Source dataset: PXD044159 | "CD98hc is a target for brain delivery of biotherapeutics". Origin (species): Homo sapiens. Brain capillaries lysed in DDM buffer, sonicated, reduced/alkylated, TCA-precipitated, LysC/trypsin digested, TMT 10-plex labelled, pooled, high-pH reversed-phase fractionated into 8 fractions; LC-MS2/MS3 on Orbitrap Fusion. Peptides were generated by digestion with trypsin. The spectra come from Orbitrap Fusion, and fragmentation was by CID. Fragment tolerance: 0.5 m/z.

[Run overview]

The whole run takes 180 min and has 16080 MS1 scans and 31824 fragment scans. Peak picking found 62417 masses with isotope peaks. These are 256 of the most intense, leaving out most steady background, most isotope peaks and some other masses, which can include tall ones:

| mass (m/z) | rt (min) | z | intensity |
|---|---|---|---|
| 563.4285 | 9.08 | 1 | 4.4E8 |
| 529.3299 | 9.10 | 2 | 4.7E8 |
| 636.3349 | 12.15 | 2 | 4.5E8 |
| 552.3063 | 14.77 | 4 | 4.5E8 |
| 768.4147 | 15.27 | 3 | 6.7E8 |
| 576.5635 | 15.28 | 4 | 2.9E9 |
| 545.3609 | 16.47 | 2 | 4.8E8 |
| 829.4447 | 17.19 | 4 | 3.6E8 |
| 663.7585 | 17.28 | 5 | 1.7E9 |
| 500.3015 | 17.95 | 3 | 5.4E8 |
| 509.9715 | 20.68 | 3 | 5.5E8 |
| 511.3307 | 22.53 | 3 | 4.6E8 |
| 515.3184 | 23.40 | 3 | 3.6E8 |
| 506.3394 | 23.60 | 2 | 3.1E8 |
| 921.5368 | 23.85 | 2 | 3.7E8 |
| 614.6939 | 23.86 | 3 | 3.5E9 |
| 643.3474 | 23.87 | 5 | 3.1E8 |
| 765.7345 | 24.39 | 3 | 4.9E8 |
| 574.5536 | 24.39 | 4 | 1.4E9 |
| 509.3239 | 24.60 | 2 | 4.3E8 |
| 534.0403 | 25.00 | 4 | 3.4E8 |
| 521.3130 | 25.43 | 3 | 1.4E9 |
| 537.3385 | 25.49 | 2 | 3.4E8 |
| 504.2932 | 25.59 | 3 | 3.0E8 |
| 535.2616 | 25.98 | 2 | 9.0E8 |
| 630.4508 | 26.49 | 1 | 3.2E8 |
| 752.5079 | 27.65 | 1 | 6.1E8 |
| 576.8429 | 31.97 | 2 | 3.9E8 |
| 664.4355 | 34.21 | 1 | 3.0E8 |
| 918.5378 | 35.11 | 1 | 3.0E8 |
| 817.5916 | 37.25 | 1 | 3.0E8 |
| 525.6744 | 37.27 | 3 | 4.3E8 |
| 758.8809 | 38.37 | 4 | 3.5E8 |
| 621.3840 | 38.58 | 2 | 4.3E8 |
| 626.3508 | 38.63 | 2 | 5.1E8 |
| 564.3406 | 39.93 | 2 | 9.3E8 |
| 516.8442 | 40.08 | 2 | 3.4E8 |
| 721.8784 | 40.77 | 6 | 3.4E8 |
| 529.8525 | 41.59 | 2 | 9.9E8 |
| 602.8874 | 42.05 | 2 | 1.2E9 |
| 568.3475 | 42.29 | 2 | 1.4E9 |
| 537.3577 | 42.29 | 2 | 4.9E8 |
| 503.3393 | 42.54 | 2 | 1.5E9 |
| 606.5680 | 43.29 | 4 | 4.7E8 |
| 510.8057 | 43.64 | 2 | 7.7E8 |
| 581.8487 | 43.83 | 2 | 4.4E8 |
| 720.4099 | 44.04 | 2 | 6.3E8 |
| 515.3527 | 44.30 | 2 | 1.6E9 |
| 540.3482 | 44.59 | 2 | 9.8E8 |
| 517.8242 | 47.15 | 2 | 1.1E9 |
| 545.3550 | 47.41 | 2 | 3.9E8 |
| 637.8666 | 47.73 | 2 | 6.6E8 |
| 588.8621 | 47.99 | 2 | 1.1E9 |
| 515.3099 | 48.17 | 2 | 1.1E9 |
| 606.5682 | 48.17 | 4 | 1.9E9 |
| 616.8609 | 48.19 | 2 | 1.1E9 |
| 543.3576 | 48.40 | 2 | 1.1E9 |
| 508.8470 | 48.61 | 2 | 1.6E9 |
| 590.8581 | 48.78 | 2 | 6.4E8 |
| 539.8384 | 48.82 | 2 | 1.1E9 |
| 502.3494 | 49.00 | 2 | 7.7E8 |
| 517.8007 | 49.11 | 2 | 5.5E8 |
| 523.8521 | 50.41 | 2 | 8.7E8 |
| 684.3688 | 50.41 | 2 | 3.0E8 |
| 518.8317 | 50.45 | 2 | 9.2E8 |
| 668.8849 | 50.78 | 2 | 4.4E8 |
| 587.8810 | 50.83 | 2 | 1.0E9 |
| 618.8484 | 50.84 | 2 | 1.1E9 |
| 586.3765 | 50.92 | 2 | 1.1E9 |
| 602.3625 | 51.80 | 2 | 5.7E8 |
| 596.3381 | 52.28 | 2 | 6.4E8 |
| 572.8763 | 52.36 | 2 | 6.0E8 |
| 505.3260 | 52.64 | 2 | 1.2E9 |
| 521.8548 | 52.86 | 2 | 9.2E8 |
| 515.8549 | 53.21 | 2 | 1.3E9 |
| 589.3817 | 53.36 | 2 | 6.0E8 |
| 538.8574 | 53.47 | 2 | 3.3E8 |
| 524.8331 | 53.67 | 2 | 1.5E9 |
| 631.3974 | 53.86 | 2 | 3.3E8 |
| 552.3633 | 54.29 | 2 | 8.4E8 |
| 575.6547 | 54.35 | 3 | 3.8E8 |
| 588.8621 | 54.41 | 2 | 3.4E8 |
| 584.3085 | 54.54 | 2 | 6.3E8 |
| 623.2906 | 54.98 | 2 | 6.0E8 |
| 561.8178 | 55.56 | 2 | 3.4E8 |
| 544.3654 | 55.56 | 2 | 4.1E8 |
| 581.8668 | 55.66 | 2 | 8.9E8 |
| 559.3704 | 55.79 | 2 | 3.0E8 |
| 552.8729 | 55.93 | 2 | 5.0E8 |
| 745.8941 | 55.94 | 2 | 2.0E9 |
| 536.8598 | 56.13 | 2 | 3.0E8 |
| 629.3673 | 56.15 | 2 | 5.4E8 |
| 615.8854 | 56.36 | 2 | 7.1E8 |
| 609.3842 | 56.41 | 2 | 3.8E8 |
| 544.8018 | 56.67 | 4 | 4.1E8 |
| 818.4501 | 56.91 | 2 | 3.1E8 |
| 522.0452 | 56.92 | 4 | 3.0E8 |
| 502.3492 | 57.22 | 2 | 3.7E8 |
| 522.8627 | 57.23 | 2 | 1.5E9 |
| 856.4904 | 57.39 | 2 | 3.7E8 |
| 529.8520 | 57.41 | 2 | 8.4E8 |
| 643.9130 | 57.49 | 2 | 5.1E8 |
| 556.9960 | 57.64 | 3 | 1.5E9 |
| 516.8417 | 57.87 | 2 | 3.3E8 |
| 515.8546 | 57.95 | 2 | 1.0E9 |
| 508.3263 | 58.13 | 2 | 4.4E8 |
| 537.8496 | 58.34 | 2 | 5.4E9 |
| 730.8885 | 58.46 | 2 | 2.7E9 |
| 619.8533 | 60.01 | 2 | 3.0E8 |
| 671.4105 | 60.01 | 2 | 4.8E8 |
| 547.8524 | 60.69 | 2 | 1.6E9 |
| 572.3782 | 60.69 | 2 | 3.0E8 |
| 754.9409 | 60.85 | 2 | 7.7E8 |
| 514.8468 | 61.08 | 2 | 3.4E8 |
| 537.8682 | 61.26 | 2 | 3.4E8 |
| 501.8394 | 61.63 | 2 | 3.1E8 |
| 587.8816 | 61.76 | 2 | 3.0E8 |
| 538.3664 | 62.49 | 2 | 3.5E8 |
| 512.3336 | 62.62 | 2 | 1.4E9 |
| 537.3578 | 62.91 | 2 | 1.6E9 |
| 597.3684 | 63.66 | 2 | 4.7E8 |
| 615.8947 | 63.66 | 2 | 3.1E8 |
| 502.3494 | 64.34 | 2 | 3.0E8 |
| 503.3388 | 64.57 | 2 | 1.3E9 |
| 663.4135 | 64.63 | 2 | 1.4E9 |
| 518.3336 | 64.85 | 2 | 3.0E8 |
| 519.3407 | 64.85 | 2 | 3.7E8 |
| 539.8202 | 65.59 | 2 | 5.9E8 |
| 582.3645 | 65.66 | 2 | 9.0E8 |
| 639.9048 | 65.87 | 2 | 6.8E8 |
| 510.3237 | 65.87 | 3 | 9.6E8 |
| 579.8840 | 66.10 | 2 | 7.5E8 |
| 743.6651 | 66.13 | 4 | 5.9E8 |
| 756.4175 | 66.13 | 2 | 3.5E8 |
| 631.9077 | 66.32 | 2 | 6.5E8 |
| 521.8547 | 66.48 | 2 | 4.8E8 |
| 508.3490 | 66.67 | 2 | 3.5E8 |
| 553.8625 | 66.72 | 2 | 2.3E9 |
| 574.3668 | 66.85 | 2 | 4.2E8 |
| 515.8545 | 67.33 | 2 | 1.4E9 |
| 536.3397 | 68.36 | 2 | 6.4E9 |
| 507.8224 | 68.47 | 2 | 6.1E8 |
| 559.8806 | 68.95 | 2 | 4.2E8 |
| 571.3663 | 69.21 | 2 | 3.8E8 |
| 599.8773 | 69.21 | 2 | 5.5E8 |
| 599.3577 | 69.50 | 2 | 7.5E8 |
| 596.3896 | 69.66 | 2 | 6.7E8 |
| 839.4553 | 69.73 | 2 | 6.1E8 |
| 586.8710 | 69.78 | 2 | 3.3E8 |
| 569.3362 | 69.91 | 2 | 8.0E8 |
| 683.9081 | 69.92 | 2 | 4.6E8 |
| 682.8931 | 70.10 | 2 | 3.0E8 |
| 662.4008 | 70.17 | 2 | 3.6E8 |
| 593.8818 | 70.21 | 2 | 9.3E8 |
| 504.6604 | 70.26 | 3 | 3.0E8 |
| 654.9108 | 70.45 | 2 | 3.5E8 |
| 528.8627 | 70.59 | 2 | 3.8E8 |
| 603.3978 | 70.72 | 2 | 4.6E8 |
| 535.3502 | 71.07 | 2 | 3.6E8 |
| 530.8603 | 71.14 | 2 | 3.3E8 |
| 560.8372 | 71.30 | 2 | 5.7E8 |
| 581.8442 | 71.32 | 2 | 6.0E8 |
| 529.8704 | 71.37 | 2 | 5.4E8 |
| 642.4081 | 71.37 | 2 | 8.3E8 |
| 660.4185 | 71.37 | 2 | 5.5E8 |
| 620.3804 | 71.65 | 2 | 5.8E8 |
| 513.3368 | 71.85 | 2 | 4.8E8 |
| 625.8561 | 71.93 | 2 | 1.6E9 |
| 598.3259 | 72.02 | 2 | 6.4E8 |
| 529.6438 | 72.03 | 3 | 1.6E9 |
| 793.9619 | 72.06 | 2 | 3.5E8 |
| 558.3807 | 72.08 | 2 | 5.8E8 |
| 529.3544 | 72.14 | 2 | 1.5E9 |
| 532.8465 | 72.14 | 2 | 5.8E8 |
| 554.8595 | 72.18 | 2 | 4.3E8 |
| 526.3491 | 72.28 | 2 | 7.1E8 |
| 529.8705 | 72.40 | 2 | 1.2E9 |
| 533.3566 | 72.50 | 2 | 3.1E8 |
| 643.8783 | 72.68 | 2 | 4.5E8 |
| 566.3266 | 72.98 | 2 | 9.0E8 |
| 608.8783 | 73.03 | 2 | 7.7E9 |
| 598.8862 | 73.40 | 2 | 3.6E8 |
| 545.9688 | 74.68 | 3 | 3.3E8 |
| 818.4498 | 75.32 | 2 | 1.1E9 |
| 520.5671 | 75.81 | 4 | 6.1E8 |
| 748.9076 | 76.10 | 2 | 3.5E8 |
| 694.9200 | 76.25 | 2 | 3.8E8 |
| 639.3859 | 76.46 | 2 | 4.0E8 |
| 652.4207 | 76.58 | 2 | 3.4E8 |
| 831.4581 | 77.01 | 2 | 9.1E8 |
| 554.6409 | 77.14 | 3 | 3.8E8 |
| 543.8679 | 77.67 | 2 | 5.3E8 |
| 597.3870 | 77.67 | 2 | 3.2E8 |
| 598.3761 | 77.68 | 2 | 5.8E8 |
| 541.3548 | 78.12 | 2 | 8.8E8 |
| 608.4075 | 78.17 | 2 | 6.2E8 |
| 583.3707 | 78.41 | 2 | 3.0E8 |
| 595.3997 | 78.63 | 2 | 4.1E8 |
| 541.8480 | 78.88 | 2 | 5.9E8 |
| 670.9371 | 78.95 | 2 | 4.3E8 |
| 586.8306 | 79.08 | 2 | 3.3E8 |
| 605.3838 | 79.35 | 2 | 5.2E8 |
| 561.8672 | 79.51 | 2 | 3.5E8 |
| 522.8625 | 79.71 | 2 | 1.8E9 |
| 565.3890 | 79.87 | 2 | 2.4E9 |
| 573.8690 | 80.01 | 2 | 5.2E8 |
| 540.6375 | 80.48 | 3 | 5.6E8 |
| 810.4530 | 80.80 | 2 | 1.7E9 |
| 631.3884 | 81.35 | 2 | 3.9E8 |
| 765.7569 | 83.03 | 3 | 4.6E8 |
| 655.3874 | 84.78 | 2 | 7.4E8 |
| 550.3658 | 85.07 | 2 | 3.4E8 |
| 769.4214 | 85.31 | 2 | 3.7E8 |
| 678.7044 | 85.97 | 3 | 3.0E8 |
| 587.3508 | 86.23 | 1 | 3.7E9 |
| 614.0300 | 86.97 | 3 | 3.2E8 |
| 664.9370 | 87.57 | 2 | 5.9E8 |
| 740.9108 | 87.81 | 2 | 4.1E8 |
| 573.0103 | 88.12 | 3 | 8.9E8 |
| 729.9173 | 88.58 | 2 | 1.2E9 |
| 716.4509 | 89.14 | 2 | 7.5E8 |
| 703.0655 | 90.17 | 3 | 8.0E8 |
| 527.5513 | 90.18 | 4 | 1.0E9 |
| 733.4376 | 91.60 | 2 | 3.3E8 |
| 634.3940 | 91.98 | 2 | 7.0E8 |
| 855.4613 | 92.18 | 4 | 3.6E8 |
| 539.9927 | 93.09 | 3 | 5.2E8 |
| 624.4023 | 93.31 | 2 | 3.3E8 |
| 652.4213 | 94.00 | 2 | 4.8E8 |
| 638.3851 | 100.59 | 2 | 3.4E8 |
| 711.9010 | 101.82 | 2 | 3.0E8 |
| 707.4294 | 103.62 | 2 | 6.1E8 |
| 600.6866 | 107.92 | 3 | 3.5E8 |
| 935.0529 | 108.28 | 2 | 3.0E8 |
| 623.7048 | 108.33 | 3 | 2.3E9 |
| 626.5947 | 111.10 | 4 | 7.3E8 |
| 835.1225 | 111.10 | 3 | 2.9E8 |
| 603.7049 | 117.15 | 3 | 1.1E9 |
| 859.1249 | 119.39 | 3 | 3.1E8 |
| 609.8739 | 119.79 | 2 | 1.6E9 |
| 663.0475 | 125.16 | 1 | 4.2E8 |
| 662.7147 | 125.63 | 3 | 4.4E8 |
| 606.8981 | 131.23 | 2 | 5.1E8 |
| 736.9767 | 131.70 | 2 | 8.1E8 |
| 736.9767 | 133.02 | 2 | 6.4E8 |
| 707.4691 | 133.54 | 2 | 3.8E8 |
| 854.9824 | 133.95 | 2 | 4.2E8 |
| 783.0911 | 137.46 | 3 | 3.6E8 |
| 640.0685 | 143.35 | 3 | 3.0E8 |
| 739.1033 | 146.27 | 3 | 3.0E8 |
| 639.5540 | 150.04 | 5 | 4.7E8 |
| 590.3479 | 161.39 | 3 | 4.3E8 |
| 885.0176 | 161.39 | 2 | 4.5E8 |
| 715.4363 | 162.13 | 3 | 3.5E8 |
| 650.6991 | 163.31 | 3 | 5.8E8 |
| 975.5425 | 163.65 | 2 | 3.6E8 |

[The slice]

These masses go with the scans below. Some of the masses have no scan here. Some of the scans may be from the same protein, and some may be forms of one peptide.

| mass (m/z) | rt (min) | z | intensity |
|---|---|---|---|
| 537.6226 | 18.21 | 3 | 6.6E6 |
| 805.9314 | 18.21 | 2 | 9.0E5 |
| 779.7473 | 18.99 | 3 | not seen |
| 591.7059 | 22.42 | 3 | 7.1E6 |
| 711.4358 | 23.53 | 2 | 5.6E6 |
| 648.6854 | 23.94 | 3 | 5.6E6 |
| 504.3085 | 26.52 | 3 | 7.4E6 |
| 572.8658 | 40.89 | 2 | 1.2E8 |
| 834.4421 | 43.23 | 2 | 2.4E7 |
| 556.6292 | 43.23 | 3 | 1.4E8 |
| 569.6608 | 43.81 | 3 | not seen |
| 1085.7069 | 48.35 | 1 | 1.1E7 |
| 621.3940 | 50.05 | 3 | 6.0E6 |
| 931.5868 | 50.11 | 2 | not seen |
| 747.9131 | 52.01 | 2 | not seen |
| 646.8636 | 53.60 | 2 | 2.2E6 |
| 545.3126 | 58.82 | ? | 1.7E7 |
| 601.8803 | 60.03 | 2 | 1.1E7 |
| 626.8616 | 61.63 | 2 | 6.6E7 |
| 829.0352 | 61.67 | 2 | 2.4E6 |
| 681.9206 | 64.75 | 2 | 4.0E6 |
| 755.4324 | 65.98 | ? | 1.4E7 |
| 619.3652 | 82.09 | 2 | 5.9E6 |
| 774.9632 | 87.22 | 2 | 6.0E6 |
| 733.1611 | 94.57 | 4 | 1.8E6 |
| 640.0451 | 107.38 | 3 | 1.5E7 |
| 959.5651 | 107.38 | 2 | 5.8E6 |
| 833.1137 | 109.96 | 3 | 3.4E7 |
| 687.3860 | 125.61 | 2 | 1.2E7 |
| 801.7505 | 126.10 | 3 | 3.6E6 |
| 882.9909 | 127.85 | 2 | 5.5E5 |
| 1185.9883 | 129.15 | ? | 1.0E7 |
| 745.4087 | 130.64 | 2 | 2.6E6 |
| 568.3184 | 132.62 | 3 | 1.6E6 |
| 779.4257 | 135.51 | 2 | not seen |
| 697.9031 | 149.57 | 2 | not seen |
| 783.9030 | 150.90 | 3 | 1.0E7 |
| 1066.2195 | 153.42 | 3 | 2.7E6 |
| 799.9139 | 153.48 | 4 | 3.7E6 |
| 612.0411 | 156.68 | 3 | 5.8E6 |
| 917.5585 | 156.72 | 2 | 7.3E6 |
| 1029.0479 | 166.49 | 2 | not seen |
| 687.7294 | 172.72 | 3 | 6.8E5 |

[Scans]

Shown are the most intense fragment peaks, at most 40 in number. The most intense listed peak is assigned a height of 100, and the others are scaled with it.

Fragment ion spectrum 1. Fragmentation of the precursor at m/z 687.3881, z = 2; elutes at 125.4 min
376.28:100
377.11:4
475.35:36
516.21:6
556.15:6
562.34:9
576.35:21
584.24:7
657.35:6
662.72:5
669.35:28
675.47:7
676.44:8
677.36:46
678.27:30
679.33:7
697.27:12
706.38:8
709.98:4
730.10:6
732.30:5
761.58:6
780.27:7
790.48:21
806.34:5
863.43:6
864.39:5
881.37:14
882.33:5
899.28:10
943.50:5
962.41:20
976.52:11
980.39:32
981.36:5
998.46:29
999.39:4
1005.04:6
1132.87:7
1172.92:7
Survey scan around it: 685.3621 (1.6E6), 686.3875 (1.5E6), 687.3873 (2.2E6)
Marked peaks: y1 (376.28); y2 (475.35); y3 (576.35); y4 (677.36); y5 (790.48); y6 (976.52); y7^2+ (562.34); b4 (584.24); b5 (697.27); b7 (899.28); b8 (998.46); b6-18 (780.27); b7-18 (881.37); b8-18 (980.39); a4 (556.15); a5 (669.35); y1 13C (377.11); b7-18 13C (882.33); b8-18 13C (981.36); b8 13C (999.39)
Match: YSFWLTTVK[+229.1629]
Probability: 99%

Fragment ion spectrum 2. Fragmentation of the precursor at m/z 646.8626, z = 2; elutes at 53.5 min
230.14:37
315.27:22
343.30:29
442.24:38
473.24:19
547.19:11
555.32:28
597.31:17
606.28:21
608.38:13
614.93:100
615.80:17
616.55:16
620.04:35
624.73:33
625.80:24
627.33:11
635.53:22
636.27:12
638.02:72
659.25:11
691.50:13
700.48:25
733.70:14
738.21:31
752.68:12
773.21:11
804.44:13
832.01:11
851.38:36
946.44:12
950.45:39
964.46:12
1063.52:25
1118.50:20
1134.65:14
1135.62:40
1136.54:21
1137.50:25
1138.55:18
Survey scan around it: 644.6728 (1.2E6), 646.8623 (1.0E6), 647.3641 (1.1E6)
Marked peaks: y7 (738.21); y8 (851.38); y9 (950.45); b1 (343.30); b2 (442.24); b3 (555.32); b7 (946.44); b9 (1118.50); y5-17 (547.19); a1 (315.27); prec-18^2+ (638.02)
Match: [+229.1629]-LVISSGC[+57.0215]ATR
Probability: 80%

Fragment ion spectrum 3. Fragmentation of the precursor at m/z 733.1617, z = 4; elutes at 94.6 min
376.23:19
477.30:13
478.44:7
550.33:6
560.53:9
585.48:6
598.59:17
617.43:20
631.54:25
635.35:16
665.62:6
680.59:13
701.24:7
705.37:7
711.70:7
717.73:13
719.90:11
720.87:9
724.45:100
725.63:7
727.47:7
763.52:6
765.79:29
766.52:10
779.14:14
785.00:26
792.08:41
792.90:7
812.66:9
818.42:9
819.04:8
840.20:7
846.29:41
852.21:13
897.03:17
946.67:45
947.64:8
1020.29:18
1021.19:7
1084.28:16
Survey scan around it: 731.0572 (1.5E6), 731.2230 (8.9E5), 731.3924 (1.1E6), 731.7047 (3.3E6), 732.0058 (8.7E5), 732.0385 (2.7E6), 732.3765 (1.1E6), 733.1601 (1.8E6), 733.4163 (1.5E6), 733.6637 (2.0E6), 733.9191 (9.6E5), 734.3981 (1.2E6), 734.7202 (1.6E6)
Marked peaks: y1 (376.23); y2 (477.30); y4 (635.35); y5 (763.52); b8^2+ (585.48); b12^2+ (792.08); b14^2+ (897.03); b15^2+ (946.67); b16^2+ (1020.29); b17^2+ (1084.28); y4-18 (617.43)
Match: [+229.1629]-RNENLVITGNNQPIVFQQGTTK[+229.1629]
Probability: 99%

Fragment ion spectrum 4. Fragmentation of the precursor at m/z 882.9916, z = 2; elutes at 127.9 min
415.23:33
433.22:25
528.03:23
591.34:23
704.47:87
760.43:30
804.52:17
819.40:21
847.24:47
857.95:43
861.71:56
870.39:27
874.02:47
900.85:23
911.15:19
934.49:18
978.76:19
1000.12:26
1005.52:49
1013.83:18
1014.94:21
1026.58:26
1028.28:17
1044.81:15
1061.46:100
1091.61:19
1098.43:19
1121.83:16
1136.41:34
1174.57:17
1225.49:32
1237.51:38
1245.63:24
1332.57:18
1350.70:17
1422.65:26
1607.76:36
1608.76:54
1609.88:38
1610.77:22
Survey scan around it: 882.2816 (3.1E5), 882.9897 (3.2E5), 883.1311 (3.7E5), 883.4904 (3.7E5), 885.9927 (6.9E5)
Marked peaks: y2 (433.22); y4 (591.34); y5 (704.47); y6 (819.40); y7 (1005.52); y8 (1136.41); y9 (1237.51); y10 (1350.70); b2 (415.23); b5 (760.43); b7 (1061.46); b8 (1174.57); b9 (1245.63); b10 (1332.57); prec-18^2+ (874.02)
Match: [+229.1629]-GQITMWDLASGK[+229.1629]
Probability: 99%

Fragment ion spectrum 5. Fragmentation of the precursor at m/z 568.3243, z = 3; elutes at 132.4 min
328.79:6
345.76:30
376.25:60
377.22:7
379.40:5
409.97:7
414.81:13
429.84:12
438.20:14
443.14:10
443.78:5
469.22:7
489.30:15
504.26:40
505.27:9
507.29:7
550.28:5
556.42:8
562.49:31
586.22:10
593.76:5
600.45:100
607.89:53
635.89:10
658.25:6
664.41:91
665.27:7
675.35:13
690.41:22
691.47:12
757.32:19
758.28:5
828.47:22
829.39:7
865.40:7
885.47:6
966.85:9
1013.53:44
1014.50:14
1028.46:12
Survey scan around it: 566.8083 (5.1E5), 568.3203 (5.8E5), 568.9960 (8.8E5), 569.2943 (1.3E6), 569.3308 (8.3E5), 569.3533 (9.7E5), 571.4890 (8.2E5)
Marked peaks: y1 (376.25); y2 (504.26); y3 (690.41); y3^2+ (345.76); y5^2+ (438.20); b3 (658.25); b4 (757.32); b5 (828.47); b5^2+ (414.81); b6 (885.47); b6^2+ (443.14); b7 (1013.53); b7^2+ (507.29); b8^2+ (600.45); b9^2+ (664.41); prec-18^3+ (562.49); y1 13C (377.22); y2 13C (505.27); y3 13C (691.47); b4 13C (758.28); b5 13C (829.39); b7 13C (1014.50)
Match: [+229.1629]-LWEVAGQWQK[+229.1629]
Probability: 90%

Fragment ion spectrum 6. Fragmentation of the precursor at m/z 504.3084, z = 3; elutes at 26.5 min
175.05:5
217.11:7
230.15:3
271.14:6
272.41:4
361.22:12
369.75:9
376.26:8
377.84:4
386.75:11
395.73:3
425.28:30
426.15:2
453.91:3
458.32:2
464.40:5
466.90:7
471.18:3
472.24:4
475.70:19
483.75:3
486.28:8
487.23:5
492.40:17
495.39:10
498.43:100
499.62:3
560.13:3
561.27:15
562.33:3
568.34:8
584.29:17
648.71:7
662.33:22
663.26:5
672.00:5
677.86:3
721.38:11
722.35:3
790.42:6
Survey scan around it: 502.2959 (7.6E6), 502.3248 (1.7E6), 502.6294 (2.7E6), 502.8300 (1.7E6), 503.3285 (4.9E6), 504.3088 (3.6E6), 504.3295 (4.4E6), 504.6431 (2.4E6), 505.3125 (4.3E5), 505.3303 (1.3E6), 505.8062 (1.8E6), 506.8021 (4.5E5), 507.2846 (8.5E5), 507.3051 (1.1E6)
Marked peaks: y1 (376.26); y3 (561.27); y4 (662.33); y5 (790.42); y5^2+ (395.73); y6^2+ (464.40); b3 (471.18); b4 (584.29); b5 (721.38); b5^2+ (361.22); b6^2+ (425.28); b7^2+ (475.70); b9^2+ (568.34); y2-18 (486.28); y5-18^2+ (386.75); b8-18^2+ (495.39); prec-18^3+ (498.43); y3 13C (562.33); y4 13C (663.26); b5 13C (722.35)
Match: [+229.1629]-ALGIHQTGQK[+229.1629]
Probability: 99%

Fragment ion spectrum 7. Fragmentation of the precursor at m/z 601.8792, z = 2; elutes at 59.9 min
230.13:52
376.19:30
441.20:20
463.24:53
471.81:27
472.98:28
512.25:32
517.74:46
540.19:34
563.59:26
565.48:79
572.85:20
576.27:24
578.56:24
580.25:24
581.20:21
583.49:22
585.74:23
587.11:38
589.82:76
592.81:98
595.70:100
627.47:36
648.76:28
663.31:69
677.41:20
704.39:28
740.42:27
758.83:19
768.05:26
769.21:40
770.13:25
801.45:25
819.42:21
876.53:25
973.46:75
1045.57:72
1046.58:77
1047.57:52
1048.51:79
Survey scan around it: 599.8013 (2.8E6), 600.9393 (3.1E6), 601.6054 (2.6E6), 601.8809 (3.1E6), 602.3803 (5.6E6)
Marked peaks: y1 (376.19); y2 (463.24); y3 (576.27); y4 (663.31); y6 (819.42); y7 (876.53); b3 (441.20); b4 (540.19); b6 (740.42); y6-18 (801.45); prec-18^2+ (592.81)
Match: [+229.1629]-PGGVSLSK[+229.1629]
Probability: 99%

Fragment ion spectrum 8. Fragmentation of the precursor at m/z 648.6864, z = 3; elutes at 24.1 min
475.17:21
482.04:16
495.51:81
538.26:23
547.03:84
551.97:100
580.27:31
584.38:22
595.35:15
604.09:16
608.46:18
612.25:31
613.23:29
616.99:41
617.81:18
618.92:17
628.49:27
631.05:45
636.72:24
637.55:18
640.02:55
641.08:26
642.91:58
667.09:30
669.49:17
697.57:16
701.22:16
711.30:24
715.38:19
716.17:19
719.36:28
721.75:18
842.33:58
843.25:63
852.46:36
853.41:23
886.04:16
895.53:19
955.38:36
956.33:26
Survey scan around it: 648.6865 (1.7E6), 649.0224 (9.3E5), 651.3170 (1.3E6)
Marked peaks: y4 (475.17); y5 (612.25); y6 (711.30); y7 (842.33); y8 (955.38); y9^2+ (547.03); b5 (715.38); b6 (852.46); b7^2+ (495.51); b8^2+ (551.97); b10^2+ (667.09); b9-18^2+ (608.46); prec-18^3+ (642.91); b6 13C (853.41); y8 13C (956.33)
Match: [+229.1629]-ALVTTHHLMVHGNER
Probability: 99%

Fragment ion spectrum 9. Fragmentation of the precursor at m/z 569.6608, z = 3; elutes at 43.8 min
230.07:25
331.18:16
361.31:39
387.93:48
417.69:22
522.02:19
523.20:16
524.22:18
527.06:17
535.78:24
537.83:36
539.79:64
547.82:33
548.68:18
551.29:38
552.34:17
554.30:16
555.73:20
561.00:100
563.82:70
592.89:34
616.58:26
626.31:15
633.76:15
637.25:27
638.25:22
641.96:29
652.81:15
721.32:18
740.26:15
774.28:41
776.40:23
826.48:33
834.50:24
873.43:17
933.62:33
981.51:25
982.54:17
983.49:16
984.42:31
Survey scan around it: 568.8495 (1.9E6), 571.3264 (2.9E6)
Marked peaks: y4 (523.20); y5 (637.25); y6 (774.28); y6^2+ (387.93); y7 (873.43); b3 (551.29); b5 (721.32); b5^2+ (361.31); b6 (834.50); b6^2+ (417.69); b7 (933.62); b8^2+ (535.78); b9^2+ (592.89); prec-18^3+ (563.82); b3 13C (552.34)
Match: [+229.1629]-HLAIGLVHNGQYR
Probability: 99%

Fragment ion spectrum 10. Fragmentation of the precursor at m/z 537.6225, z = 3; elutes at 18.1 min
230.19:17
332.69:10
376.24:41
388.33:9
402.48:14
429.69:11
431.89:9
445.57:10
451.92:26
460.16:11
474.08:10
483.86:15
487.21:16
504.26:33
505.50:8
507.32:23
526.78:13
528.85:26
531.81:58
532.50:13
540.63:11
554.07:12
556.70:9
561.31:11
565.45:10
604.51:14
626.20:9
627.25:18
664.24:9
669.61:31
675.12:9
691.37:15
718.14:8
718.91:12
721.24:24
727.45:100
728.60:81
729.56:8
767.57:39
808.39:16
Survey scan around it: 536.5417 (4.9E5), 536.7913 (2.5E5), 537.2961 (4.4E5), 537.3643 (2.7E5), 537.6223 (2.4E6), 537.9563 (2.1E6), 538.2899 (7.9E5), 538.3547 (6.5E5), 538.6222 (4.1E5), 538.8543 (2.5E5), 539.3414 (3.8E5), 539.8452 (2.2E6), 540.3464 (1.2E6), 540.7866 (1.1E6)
Marked peaks: y1 (376.24); y2 (504.26); y3 (664.24); y3^2+ (332.69); y4 (721.24); y5 (808.39); b5^2+ (402.48); b6^2+ (445.57); b7^2+ (474.08); b8^2+ (554.07); prec-18^3+ (531.81)
Match: [+229.1629]-RGSLC[+57.0215]SGC[+57.0215]QK[+229.1629]
Probability: 99%

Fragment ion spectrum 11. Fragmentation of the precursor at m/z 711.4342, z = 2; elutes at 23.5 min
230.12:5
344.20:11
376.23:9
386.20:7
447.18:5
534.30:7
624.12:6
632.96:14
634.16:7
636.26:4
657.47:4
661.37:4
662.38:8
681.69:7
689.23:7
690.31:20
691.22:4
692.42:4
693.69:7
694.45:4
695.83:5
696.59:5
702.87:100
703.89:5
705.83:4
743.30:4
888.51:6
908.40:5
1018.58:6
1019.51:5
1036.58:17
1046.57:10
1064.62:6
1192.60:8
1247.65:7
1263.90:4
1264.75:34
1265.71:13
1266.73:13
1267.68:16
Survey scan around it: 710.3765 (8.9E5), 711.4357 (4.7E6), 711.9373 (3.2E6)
Marked peaks: y1 (376.23); y2 (447.18); y3 (534.30); y4 (662.38); y6 (908.40); y7 (1036.58); b1 (386.20); b3 (661.37); b5 (888.51); b7 (1046.57); prec-18^2+ (702.87)
Match: [+229.1629]-RQFVQSAK[+229.1629]
Probability: 99%

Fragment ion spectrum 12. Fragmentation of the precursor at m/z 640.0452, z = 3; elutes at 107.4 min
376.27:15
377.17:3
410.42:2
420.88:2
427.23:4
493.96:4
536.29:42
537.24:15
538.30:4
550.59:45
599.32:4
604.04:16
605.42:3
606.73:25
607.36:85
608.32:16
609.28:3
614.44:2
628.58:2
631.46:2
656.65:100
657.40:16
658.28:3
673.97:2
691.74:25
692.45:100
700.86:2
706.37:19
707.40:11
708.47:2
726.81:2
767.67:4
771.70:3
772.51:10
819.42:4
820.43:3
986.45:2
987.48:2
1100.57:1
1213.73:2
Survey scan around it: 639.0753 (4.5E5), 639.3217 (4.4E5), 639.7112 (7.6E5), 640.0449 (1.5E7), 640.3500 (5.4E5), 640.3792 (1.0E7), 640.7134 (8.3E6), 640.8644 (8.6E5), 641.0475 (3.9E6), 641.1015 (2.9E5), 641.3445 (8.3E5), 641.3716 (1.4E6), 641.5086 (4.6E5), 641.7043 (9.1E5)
Marked peaks: y1 (376.27); y2 (536.29); y3 (607.36); y4 (706.37); y5 (819.42); y5^2+ (410.42); b4 (599.32); b8 (986.45); b8^2+ (493.96); b9^2+ (550.59); b10^2+ (606.73); b11^2+ (656.65); b12^2+ (691.74); y1 13C (377.17); y2 13C (537.24); y3 13C (608.32); y4 13C (707.40)
Match: [+229.1629]-QVAASTAQLLVAC[+57.0215]K[+229.1629]
Probability: 99%

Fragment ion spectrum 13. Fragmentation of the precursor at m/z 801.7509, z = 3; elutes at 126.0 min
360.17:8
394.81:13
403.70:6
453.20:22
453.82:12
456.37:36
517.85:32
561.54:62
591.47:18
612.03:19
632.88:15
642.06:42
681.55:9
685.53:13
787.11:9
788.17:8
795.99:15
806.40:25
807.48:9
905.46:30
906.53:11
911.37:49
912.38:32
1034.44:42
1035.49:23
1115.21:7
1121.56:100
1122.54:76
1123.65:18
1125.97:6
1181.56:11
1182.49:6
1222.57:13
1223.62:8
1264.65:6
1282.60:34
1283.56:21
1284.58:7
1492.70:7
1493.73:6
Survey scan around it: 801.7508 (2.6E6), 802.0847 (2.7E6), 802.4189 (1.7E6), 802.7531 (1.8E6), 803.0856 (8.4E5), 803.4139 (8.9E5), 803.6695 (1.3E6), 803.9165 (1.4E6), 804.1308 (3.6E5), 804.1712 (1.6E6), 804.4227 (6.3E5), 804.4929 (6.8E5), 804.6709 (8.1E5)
Marked peaks: y7 (911.37); y7^2+ (456.37); y9 (1121.56); y9^2+ (561.54); y10 (1222.57); y10^2+ (612.03); y11^2+ (685.53); b6 (806.40); b6^2+ (403.70); b7 (905.46); b7^2+ (453.20); b8 (1034.44); b8^2+ (517.85); b9 (1181.56); b9^2+ (591.47); b10 (1282.60); b10^2+ (642.06); b12 (1492.70); b18^2+ (1115.21); b10-18 (1264.65); b10-18^2+ (632.88); b11-18^2+ (681.55); b6 13C (807.48); b7 13C (906.53); y7 13C (912.38); b8 13C (1035.49); y9 13C (1122.54); b9 13C (1182.49); y10 13C (1223.62); b10 13C (1283.56); b12 13C (1493.73)
Match: [+229.1629]-VTSMSAVEFTPLPTC[+57.0215]LQHR
Probability: 90%

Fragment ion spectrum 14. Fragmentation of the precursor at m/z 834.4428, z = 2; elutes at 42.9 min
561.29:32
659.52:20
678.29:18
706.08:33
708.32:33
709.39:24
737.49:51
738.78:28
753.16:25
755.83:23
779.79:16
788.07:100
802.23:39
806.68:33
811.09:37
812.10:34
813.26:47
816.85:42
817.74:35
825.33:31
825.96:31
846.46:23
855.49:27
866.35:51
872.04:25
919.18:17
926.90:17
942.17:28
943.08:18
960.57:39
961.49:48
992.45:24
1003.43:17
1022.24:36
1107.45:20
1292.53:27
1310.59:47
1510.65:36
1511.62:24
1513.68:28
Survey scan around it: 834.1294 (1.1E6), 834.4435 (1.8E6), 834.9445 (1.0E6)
Marked peaks: y3 (561.29); y4 (708.32); y5 (855.49); y6 (992.45); y9 (1310.59); b5 (813.26); b7 (1107.45); b9 (1292.53); prec-18^2+ (825.33)
Match: [+229.1629]-QGTC[+57.0215]HFFANK[+229.1629]
Probability: 99%

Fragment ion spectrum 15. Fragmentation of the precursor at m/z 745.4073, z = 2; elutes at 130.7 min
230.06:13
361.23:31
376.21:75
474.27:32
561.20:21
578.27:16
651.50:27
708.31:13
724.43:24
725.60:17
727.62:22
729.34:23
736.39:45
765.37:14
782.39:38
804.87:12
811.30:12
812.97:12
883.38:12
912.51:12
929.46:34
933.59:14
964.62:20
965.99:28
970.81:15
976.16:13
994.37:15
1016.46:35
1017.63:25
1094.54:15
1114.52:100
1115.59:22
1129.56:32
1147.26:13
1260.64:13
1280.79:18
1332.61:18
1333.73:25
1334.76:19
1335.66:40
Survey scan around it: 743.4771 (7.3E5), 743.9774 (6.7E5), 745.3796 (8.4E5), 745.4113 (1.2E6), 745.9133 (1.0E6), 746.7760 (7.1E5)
Marked peaks: y1 (376.21); y3 (578.27); y5 (782.39); y6 (929.46); y7 (1016.46); y8 (1129.56); b1 (361.23); b2 (474.27); b3 (561.20); b5 (765.37); b6 (912.51); b8 (1114.52); b4 or y4-17 (708.31); prec-18^2+ (736.39); y7 13C (1017.63); b8 13C (1115.59)
Match: [+229.1629]-MLSFGFSDK[+229.1629]
Probability: 99%

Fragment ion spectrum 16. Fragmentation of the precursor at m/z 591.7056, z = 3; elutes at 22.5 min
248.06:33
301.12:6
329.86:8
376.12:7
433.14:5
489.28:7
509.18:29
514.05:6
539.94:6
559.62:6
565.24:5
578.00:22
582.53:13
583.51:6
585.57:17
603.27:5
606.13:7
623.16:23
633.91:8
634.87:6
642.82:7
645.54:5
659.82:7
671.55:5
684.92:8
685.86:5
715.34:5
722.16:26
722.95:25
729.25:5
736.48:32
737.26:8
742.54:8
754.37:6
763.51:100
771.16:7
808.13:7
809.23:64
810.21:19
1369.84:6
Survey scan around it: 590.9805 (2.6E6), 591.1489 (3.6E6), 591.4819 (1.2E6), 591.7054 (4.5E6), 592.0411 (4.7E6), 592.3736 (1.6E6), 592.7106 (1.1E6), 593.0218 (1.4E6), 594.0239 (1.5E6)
Marked peaks: no ion series assigned
Match: no reliable match

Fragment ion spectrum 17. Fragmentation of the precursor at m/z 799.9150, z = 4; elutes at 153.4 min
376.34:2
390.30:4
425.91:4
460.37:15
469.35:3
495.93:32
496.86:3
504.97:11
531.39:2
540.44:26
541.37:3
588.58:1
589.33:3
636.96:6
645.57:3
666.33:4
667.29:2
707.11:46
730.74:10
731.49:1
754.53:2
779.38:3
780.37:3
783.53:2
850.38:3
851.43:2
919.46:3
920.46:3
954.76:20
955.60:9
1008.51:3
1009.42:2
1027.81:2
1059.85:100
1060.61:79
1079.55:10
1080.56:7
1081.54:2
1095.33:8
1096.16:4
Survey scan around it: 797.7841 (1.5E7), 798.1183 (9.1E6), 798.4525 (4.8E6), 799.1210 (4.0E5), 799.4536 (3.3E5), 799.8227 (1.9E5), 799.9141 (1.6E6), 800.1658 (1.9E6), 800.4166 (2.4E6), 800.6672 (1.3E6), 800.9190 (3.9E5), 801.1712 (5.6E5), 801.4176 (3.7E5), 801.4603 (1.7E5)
Marked peaks: y16^2+ (954.76); y18^2+ (1059.85); y18^3+ (707.11); y19^2+ (1095.33); y19^3+ (730.74); b3 (666.33); b4 (779.38); b5 (850.38); b7 (1008.51); b7^2+ (504.97); b8 (1079.55); b8^2+ (540.44); b6-18 (919.46); b3 13C (667.29); b5 13C (851.43); b7 13C (1009.42); b8 13C (1080.56)
Match: [+229.1629]-SYWLASAAPLPM[+15.9949]M[+15.9949]PLSEEAIRPYVSR
Probability: 90%

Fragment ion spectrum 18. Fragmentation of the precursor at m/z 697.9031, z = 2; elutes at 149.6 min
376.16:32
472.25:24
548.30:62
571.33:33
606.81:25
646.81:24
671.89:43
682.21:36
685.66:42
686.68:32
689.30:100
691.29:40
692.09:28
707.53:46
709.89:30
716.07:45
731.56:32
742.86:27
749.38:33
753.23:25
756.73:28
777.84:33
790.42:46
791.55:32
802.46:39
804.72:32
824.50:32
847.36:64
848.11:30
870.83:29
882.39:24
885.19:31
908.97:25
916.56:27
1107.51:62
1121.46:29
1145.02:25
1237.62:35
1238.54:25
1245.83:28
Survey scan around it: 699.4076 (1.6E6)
Marked peaks: y4 (548.30); y6 (824.50); b2 (472.25); b3 (571.33); b5 (847.36); b7 (1107.51)
Match: [+229.1629]-NQVFEFLIR
Probability: 95%

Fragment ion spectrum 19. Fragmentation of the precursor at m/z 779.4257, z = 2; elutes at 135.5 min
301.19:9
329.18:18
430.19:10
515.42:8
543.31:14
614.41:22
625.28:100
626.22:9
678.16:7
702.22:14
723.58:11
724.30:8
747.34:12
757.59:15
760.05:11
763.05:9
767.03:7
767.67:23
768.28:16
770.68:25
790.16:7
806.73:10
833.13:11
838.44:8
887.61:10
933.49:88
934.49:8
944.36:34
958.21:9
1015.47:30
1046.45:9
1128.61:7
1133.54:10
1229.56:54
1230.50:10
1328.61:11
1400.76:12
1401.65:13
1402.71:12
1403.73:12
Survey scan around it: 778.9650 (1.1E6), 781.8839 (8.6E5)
Marked peaks: y5 (625.28); y8 (944.36); y9 (1015.47); y10 (1128.61); y11 (1229.56); b1 (329.18); b2 (430.19); b3 (543.31); b4 (614.41); b7 (933.49); b8 (1046.45); b9 (1133.54); a1 (301.19); a3 (515.42); prec-18^2+ (770.68); y5 13C (626.22); b7 13C (934.49); y11 13C (1230.50)
Match: [+229.1629]-VTIAGFDLSSYR
Probability: 99%

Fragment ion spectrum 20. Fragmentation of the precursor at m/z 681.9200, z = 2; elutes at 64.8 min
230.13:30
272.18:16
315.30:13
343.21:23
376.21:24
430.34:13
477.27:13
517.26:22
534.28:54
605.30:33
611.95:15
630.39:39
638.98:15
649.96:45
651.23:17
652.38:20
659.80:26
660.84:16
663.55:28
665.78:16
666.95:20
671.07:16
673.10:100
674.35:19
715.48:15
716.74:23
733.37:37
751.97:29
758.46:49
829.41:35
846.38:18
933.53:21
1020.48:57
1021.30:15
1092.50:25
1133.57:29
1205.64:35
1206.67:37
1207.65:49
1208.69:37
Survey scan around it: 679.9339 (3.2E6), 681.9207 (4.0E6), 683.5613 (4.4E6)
Marked peaks: y1 (376.21); y2 (477.27); y3 (534.28); y4 (605.30); y5 (733.37); y6 (846.38); y7 (933.53); y8 (1020.48); b1 (343.21); b2 (430.34); b3 (517.26); b4 (630.39); b5 (758.46); b6 (829.41); a1 (315.30); prec-18^2+ (673.10); y8 13C (1021.30)
Match: [+229.1629]-LSSLQAGTK[+229.1629]
Probability: 99%

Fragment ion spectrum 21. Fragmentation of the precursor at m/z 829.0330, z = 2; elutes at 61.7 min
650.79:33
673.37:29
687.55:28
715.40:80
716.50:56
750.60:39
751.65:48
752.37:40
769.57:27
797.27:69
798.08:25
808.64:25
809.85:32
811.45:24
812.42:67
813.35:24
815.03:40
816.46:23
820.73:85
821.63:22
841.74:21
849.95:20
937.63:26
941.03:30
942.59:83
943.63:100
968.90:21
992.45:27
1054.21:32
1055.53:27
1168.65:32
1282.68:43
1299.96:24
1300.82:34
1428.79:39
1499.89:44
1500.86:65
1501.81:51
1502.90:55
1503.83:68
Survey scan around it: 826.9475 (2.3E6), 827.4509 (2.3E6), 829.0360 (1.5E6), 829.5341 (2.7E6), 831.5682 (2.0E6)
Marked peaks: y6 (942.59); y7 (1299.96); b2 (715.40); b3 (812.42); a2 (687.55); b3 13C (813.35)
Match: [+229.1629]-QK[+229.1629]PELLNK[+229.1629]
Probability: 95%

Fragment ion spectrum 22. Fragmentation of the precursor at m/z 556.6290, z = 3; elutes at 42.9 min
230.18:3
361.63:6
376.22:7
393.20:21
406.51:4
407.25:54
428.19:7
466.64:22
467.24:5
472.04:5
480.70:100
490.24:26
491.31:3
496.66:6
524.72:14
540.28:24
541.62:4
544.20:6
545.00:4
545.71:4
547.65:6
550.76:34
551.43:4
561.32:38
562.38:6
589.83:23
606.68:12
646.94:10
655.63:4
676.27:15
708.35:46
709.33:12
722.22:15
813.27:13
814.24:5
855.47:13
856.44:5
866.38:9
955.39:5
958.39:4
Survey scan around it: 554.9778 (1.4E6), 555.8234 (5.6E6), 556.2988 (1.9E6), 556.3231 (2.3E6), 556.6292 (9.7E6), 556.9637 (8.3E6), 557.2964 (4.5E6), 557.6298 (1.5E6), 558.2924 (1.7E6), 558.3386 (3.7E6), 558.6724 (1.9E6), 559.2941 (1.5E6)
The same neutral mass as scan 14, at another charge and at about the same time. Shared peaks include scan 14's b5, y3, y4 and y5.
Marked peaks: y1 (376.22); y2 (490.24); y3 (561.32); y4 (708.35); y5 (855.47); y5^2+ (428.19); y6^2+ (496.66); b4 (676.27); b5 (813.27); b5^2+ (407.25); b6^2+ (480.70); b8^2+ (589.83); y3-17 (544.20); b9^2+ or y9-18^2+ (646.94); prec-18^3+ (550.76); y2 13C (491.31); y3 13C (562.38); y4 13C (709.33); b5 13C (814.24); y5 13C (856.44)
Match: [+229.1629]-QGTC[+57.0215]HFFANK[+229.1629]
Probability: 99%

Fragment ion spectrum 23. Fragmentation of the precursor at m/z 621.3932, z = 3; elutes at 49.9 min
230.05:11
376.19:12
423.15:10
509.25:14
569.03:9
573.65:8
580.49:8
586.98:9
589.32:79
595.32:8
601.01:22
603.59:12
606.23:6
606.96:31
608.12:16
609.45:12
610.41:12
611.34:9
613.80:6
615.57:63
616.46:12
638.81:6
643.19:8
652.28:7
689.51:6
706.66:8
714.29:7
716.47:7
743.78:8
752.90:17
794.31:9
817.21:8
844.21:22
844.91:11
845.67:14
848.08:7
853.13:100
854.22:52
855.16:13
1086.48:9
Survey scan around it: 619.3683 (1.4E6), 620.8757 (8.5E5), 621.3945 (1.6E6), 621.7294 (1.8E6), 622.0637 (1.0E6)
Marked peaks: y1 (376.19); y7^2+ (509.25); y8^2+ (573.65); y9^2+ (638.81); b2 (716.47); b3 (845.67); b3^2+ (423.15); b7^2+ (609.45); b9^2+ (743.78); prec-18^3+ (615.57)
Match: [+229.1629]-K[+229.1629]EEITGTLRK[+229.1629]
Probability: 95%

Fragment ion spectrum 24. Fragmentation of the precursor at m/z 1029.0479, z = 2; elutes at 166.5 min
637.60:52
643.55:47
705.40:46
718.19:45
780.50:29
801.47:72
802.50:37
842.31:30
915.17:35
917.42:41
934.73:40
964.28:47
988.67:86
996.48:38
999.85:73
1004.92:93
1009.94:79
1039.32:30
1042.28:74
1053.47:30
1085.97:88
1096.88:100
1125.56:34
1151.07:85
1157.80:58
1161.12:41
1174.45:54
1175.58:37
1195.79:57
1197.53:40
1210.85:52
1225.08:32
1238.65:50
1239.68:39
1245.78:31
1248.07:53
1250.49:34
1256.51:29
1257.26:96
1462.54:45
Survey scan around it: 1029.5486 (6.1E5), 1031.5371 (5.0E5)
Marked peaks: no ion series assigned
Match: no reliable match

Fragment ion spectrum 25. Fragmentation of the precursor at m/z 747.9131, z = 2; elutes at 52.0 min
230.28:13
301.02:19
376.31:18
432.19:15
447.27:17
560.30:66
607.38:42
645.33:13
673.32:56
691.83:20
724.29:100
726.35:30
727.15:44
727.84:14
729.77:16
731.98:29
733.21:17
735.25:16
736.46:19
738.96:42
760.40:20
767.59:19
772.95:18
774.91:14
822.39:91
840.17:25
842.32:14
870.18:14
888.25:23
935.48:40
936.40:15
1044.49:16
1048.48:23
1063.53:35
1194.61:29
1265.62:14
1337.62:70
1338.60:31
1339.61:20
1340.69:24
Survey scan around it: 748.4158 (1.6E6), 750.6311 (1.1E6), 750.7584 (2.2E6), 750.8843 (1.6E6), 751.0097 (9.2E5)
Marked peaks: y1 (376.31); y2 (447.27); y3 (607.38); y4 (735.25); y5 (822.39); y6 (935.48); y7 (1063.53); y8 (1194.61); b1 (301.02); b2 (432.19); b3 (560.30); b4 (673.32); b5 (760.40); b7 (1048.48); a4 (645.33); prec-18^2+ (738.96); y6 13C (936.40)
Match: [+229.1629]-AMQLSQC[+57.0215]AK[+229.1629]
Probability: 99%

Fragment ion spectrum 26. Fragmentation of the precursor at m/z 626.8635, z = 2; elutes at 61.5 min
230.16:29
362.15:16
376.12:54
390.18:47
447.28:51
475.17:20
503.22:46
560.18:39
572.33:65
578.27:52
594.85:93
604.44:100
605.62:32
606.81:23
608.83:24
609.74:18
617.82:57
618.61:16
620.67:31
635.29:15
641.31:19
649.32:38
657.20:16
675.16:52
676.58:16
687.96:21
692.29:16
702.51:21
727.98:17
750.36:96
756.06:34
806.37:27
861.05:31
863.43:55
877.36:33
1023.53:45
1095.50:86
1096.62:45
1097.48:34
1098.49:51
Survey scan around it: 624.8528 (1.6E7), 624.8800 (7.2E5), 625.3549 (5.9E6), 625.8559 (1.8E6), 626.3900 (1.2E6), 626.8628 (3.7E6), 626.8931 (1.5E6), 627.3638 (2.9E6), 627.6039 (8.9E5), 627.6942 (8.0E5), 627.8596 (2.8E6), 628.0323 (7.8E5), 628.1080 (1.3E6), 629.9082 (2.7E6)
Marked peaks: y1 (376.12); y2 (447.28); y3 (578.27); y4 (649.32); y5 (750.36); y6 (863.43); b1 (390.18); b2 (503.22); b4 (675.16); b5 (806.37); b6 (877.36); y3-18 (560.18); b4-18 (657.20); a1 (362.15); a2 (475.17); prec-18^2+ (617.82)
Match: [+229.1629]-C[+57.0215]ITAMAK[+229.1629]
Probability: 99%

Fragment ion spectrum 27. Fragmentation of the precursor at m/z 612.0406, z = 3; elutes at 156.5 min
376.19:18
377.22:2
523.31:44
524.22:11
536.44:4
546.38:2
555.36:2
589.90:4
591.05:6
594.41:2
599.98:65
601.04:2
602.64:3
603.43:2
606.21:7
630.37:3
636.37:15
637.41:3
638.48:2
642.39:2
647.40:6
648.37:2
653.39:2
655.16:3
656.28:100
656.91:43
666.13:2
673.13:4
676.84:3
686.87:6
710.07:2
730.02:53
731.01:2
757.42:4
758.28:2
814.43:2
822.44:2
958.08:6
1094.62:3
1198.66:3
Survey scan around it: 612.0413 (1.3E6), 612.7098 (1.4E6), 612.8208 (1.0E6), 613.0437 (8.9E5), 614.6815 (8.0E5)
Marked peaks: y1 (376.19); y2 (523.31); y3 (636.37); y5 (822.44); y9^2+ (589.90); b5 (757.42); b6 (814.43); b10 (1198.66); b10^2+ (599.98); b12^2+ (730.02); b9-18^2+ (555.36); b11-18^2+ (647.40); b11^2+ or b4 (656.28); y1 13C (377.22); y2 13C (524.22); b5 13C (758.28)
Match: [+229.1629]-IVTITGPTDAIFK[+229.1629]
Probability: 99%

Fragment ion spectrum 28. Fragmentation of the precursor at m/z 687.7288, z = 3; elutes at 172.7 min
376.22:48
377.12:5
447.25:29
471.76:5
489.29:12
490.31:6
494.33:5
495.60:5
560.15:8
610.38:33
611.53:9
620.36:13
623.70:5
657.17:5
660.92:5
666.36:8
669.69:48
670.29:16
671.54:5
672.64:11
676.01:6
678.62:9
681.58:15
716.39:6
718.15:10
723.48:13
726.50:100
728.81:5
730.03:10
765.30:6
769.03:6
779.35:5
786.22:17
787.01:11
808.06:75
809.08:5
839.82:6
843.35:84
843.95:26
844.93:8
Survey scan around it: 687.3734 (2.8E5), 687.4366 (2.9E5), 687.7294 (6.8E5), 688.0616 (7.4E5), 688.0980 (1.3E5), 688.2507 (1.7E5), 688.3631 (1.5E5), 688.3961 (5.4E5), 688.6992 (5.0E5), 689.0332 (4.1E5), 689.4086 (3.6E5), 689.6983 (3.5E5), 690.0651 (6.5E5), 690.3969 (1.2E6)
Marked peaks: y1 (376.22); y2 (447.25); y3 (610.38); y4 (723.48); y11^2+ (718.15); b9^2+ (620.36); b10^2+ (669.69); b11^2+ (726.50); b12^2+ (808.06); b13^2+ or y13^2+ (843.35); y3 13C (611.53)
Match: [+229.1629]-FSYSDPSIIVLYAK[+229.1629]
Probability: 90%

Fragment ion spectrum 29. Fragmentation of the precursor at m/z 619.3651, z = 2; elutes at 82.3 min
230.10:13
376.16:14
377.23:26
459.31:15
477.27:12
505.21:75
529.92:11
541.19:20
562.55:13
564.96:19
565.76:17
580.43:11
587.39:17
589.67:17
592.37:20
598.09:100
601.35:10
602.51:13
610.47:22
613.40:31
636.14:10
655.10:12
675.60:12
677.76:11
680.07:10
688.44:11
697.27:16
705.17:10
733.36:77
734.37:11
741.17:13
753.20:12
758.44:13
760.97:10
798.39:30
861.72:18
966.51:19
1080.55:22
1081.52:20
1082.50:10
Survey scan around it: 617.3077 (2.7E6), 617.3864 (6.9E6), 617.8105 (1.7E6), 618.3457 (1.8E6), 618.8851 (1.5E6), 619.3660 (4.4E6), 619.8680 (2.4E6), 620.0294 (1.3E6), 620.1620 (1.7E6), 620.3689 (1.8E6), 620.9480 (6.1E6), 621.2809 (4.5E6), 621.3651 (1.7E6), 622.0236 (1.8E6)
Marked peaks: y7 (733.36); b1 (377.23); b2 (505.21); b5 (798.39); b7 (966.51); a2 (477.27); prec-18^2+ (610.47); y7 13C (734.37)
Match: [+229.1629]-FQPPVPAPR
Probability: 99%

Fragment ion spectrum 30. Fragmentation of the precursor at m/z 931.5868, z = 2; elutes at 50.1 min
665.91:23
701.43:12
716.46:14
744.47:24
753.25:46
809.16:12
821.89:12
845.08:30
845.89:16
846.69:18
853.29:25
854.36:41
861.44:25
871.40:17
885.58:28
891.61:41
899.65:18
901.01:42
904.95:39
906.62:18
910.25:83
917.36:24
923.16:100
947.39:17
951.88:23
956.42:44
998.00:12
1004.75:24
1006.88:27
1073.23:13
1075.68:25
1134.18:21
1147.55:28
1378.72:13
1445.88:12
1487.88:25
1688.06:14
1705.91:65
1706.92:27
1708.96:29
Marked peaks: y6 (904.95); b2 (716.46); b8^2+ (665.91)
Match: [+229.1629]-K[+229.1629]EEITGTLRK[+229.1629]
Probability: 90%

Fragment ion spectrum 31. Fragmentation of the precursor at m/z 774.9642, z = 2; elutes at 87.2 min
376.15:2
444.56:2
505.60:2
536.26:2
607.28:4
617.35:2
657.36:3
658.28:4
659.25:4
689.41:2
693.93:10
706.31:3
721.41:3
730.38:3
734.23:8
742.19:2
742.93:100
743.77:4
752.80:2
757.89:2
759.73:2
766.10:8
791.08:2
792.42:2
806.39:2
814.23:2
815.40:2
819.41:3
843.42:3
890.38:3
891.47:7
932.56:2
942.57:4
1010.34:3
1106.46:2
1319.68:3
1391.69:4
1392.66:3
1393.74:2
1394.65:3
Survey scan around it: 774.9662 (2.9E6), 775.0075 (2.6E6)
Compared with scan 12, the neutral mass is about 369.20 Da lighter. Shared peaks include that scan's y1, y2, y3, y4 and y5. Shifted by that mass: that scan's b8 to 617.35 (b4 here).
Marked peaks: y1 (376.15); y2 (536.26); y3 (607.28); y4 (706.31); y5 (819.41); y6 (932.56); b4 (617.35); b5 (730.38); b6 (843.42); b7 (942.57); prec-18^2+ (766.10)
Match: [+229.1629]-STAQLLVAC[+57.0215]K[+229.1629]
Probability: 90%

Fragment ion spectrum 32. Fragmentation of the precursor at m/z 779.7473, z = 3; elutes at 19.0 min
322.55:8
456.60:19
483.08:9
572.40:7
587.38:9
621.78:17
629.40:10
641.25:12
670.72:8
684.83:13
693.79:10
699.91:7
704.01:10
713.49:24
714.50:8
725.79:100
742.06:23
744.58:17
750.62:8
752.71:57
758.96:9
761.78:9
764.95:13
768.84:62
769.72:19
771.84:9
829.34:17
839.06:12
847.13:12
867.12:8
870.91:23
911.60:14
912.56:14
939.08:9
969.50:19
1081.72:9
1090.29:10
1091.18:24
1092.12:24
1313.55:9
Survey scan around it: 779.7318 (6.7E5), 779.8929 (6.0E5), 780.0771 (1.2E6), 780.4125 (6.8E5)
Marked peaks: y7 (629.40); y10 (912.56); y11 (969.50); y13^2+ (572.40); y15 (1313.55); b1 (587.38); b5 (911.60); b10^2+ (684.83); b16^2+ (939.08); y20-18^2+ (867.12); b5^2+ or y10^2+ (456.60); b11^2+ or a3 (713.49)
Match: [+229.1629]-K[+229.1629]GPP[+15.9949]GP[+15.9949]P[+15.9949]GSSGP[+15.9949]P[+15.9949]GPAGATGR
Probability: 35%
Next best: [+229.1629]-K[+229.1629]GP[+15.9949]P[+15.9949]GPP[+15.9949]GSSGP[+15.9949]P[+15.9949]GPAGATGR 30%
The peaks do not settle the modification site.

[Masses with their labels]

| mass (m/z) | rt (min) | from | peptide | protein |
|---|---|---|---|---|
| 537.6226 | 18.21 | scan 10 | [+229.1629]-RGSLC[+57.0215]SGC[+57.0215]QK[+229.1629] | PXN |
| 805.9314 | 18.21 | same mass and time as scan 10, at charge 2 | [+229.1629]-RGSLC[+57.0215]SGC[+57.0215]QK[+229.1629] | PXN |
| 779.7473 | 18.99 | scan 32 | [+229.1629]-K[+229.1629]GPP[+15.9949]GP[+15.9949]P[+15.9949]GSSGP[+15.9949]P[+15.9949]GPAGATGR (only a guess) | COL4A4, if the peptide is right |
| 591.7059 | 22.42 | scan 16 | no label | - |
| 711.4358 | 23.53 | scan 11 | [+229.1629]-RQFVQSAK[+229.1629] | TLN1 |
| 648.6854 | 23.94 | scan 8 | [+229.1629]-ALVTTHHLMVHGNER | SNAP91 |
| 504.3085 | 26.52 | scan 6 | [+229.1629]-ALGIHQTGQK[+229.1629] | QRICH1 |
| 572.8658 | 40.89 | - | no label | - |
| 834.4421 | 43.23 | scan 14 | [+229.1629]-QGTC[+57.0215]HFFANK[+229.1629] | COL4A4 |
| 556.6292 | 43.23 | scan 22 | [+229.1629]-QGTC[+57.0215]HFFANK[+229.1629] | COL4A4 |
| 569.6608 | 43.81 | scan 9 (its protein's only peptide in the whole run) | [+229.1629]-HLAIGLVHNGQYR | C1QTNF2 (or a close relative) (rests on one peptide) |
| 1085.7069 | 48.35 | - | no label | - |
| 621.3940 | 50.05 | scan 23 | [+229.1629]-K[+229.1629]EEITGTLRK[+229.1629] | TLN1 |
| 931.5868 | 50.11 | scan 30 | [+229.1629]-K[+229.1629]EEITGTLRK[+229.1629] | TLN1 |
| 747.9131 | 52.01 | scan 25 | [+229.1629]-AMQLSQC[+57.0215]AK[+229.1629] | TLN1 (or a close relative) |
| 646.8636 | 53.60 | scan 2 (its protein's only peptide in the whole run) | [+229.1629]-LVISSGC[+57.0215]ATR (uncertain) | EXTL3, if the peptide is right (rests on one peptide) |
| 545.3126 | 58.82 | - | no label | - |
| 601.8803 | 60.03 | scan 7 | [+229.1629]-PGGVSLSK[+229.1629] | TPST2 |
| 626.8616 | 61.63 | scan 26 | [+229.1629]-C[+57.0215]ITAMAK[+229.1629] | PXN |
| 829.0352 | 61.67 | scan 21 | [+229.1629]-QK[+229.1629]PELLNK[+229.1629] | SUPT16H |
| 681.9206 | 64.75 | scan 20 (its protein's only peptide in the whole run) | [+229.1629]-LSSLQAGTK[+229.1629] | TCN2 (rests on one peptide) |
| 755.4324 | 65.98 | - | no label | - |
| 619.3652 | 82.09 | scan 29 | [+229.1629]-FQPPVPAPR | PHLDB1 |
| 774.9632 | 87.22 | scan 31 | [+229.1629]-STAQLLVAC[+57.0215]K[+229.1629] | TLN1 (or a close relative) |
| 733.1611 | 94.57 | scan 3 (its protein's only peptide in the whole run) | [+229.1629]-RNENLVITGNNQPIVFQQGTTK[+229.1629] | SGCB (rests on one peptide) |
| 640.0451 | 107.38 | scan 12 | [+229.1629]-QVAASTAQLLVAC[+57.0215]K[+229.1629] | TLN1 (or a close relative) |
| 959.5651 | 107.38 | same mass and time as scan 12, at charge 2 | [+229.1629]-QVAASTAQLLVAC[+57.0215]K[+229.1629] | TLN1 (or a close relative) |
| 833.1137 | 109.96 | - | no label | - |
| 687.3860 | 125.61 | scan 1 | YSFWLTTVK[+229.1629] | COL4A4 |
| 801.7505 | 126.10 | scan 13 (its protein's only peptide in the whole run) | [+229.1629]-VTSMSAVEFTPLPTC[+57.0215]LQHR | PLXDC1 (rests on one peptide) |
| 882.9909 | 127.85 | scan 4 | [+229.1629]-GQITMWDLASGK[+229.1629] | VPS8 |
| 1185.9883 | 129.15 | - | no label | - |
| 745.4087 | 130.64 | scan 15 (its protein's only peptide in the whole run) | [+229.1629]-MLSFGFSDK[+229.1629] | MORC3 (rests on one peptide) |
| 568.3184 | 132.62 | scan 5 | [+229.1629]-LWEVAGQWQK[+229.1629] | PPM1F |
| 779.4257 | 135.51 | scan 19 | [+229.1629]-VTIAGFDLSSYR | TPST2 |
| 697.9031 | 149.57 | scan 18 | [+229.1629]-NQVFEFLIR | VPS8 |
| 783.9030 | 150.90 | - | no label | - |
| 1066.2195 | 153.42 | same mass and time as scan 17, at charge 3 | [+229.1629]-SYWLASAAPLPM[+15.9949]M[+15.9949]PLSEEAIRPYVSR | COL4A4 |
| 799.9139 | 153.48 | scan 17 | [+229.1629]-SYWLASAAPLPM[+15.9949]M[+15.9949]PLSEEAIRPYVSR | COL4A4 |
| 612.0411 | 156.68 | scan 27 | [+229.1629]-IVTITGPTDAIFK[+229.1629] | PCBP3 |
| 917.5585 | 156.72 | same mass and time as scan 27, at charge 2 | [+229.1629]-IVTITGPTDAIFK[+229.1629] | PCBP3 |
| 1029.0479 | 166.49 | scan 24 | no label | - |
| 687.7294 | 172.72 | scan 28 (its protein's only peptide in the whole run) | [+229.1629]-FSYSDPSIIVLYAK[+229.1629] | RELN (rests on one peptide) |

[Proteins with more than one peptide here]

- Scans 1, 14, 17 and 22: 3 peptides of Collagen alpha-4(IV) chain (COL4A4, P53420). These scans cover residues 1540-1565 and 1638-1656 of its 1690 residues. Scan 32 may belong here too.
- Scans 4 and 18: 2 peptides of Vacuolar protein sorting-associated protein 8 homolog (VPS8, Q8N3P4). These scans cover residues 221-232 and 753-761 of its 1428 residues.
- Scans 7 and 19: 2 peptides of Protein-tyrosine sulfotransferase 2 (TPST2, O60704). These scans cover residues 197-208 and 274-281 of its 377 residues.
- Scans 10 and 26: 2 peptides of Paxillin (PXN, P49023). These scans cover residues 531-540 and 546-552 of its 591 residues.
- Scans 11, 12, 23, 25, 30 and 31: 5 peptides of Talin-1 (TLN1, Q9Y490). These scans cover residues 138-147, 1017-1025, 1523-1530 and 2430-2443 of its 2541 residues. 3 of the peptides could also come from a close relative.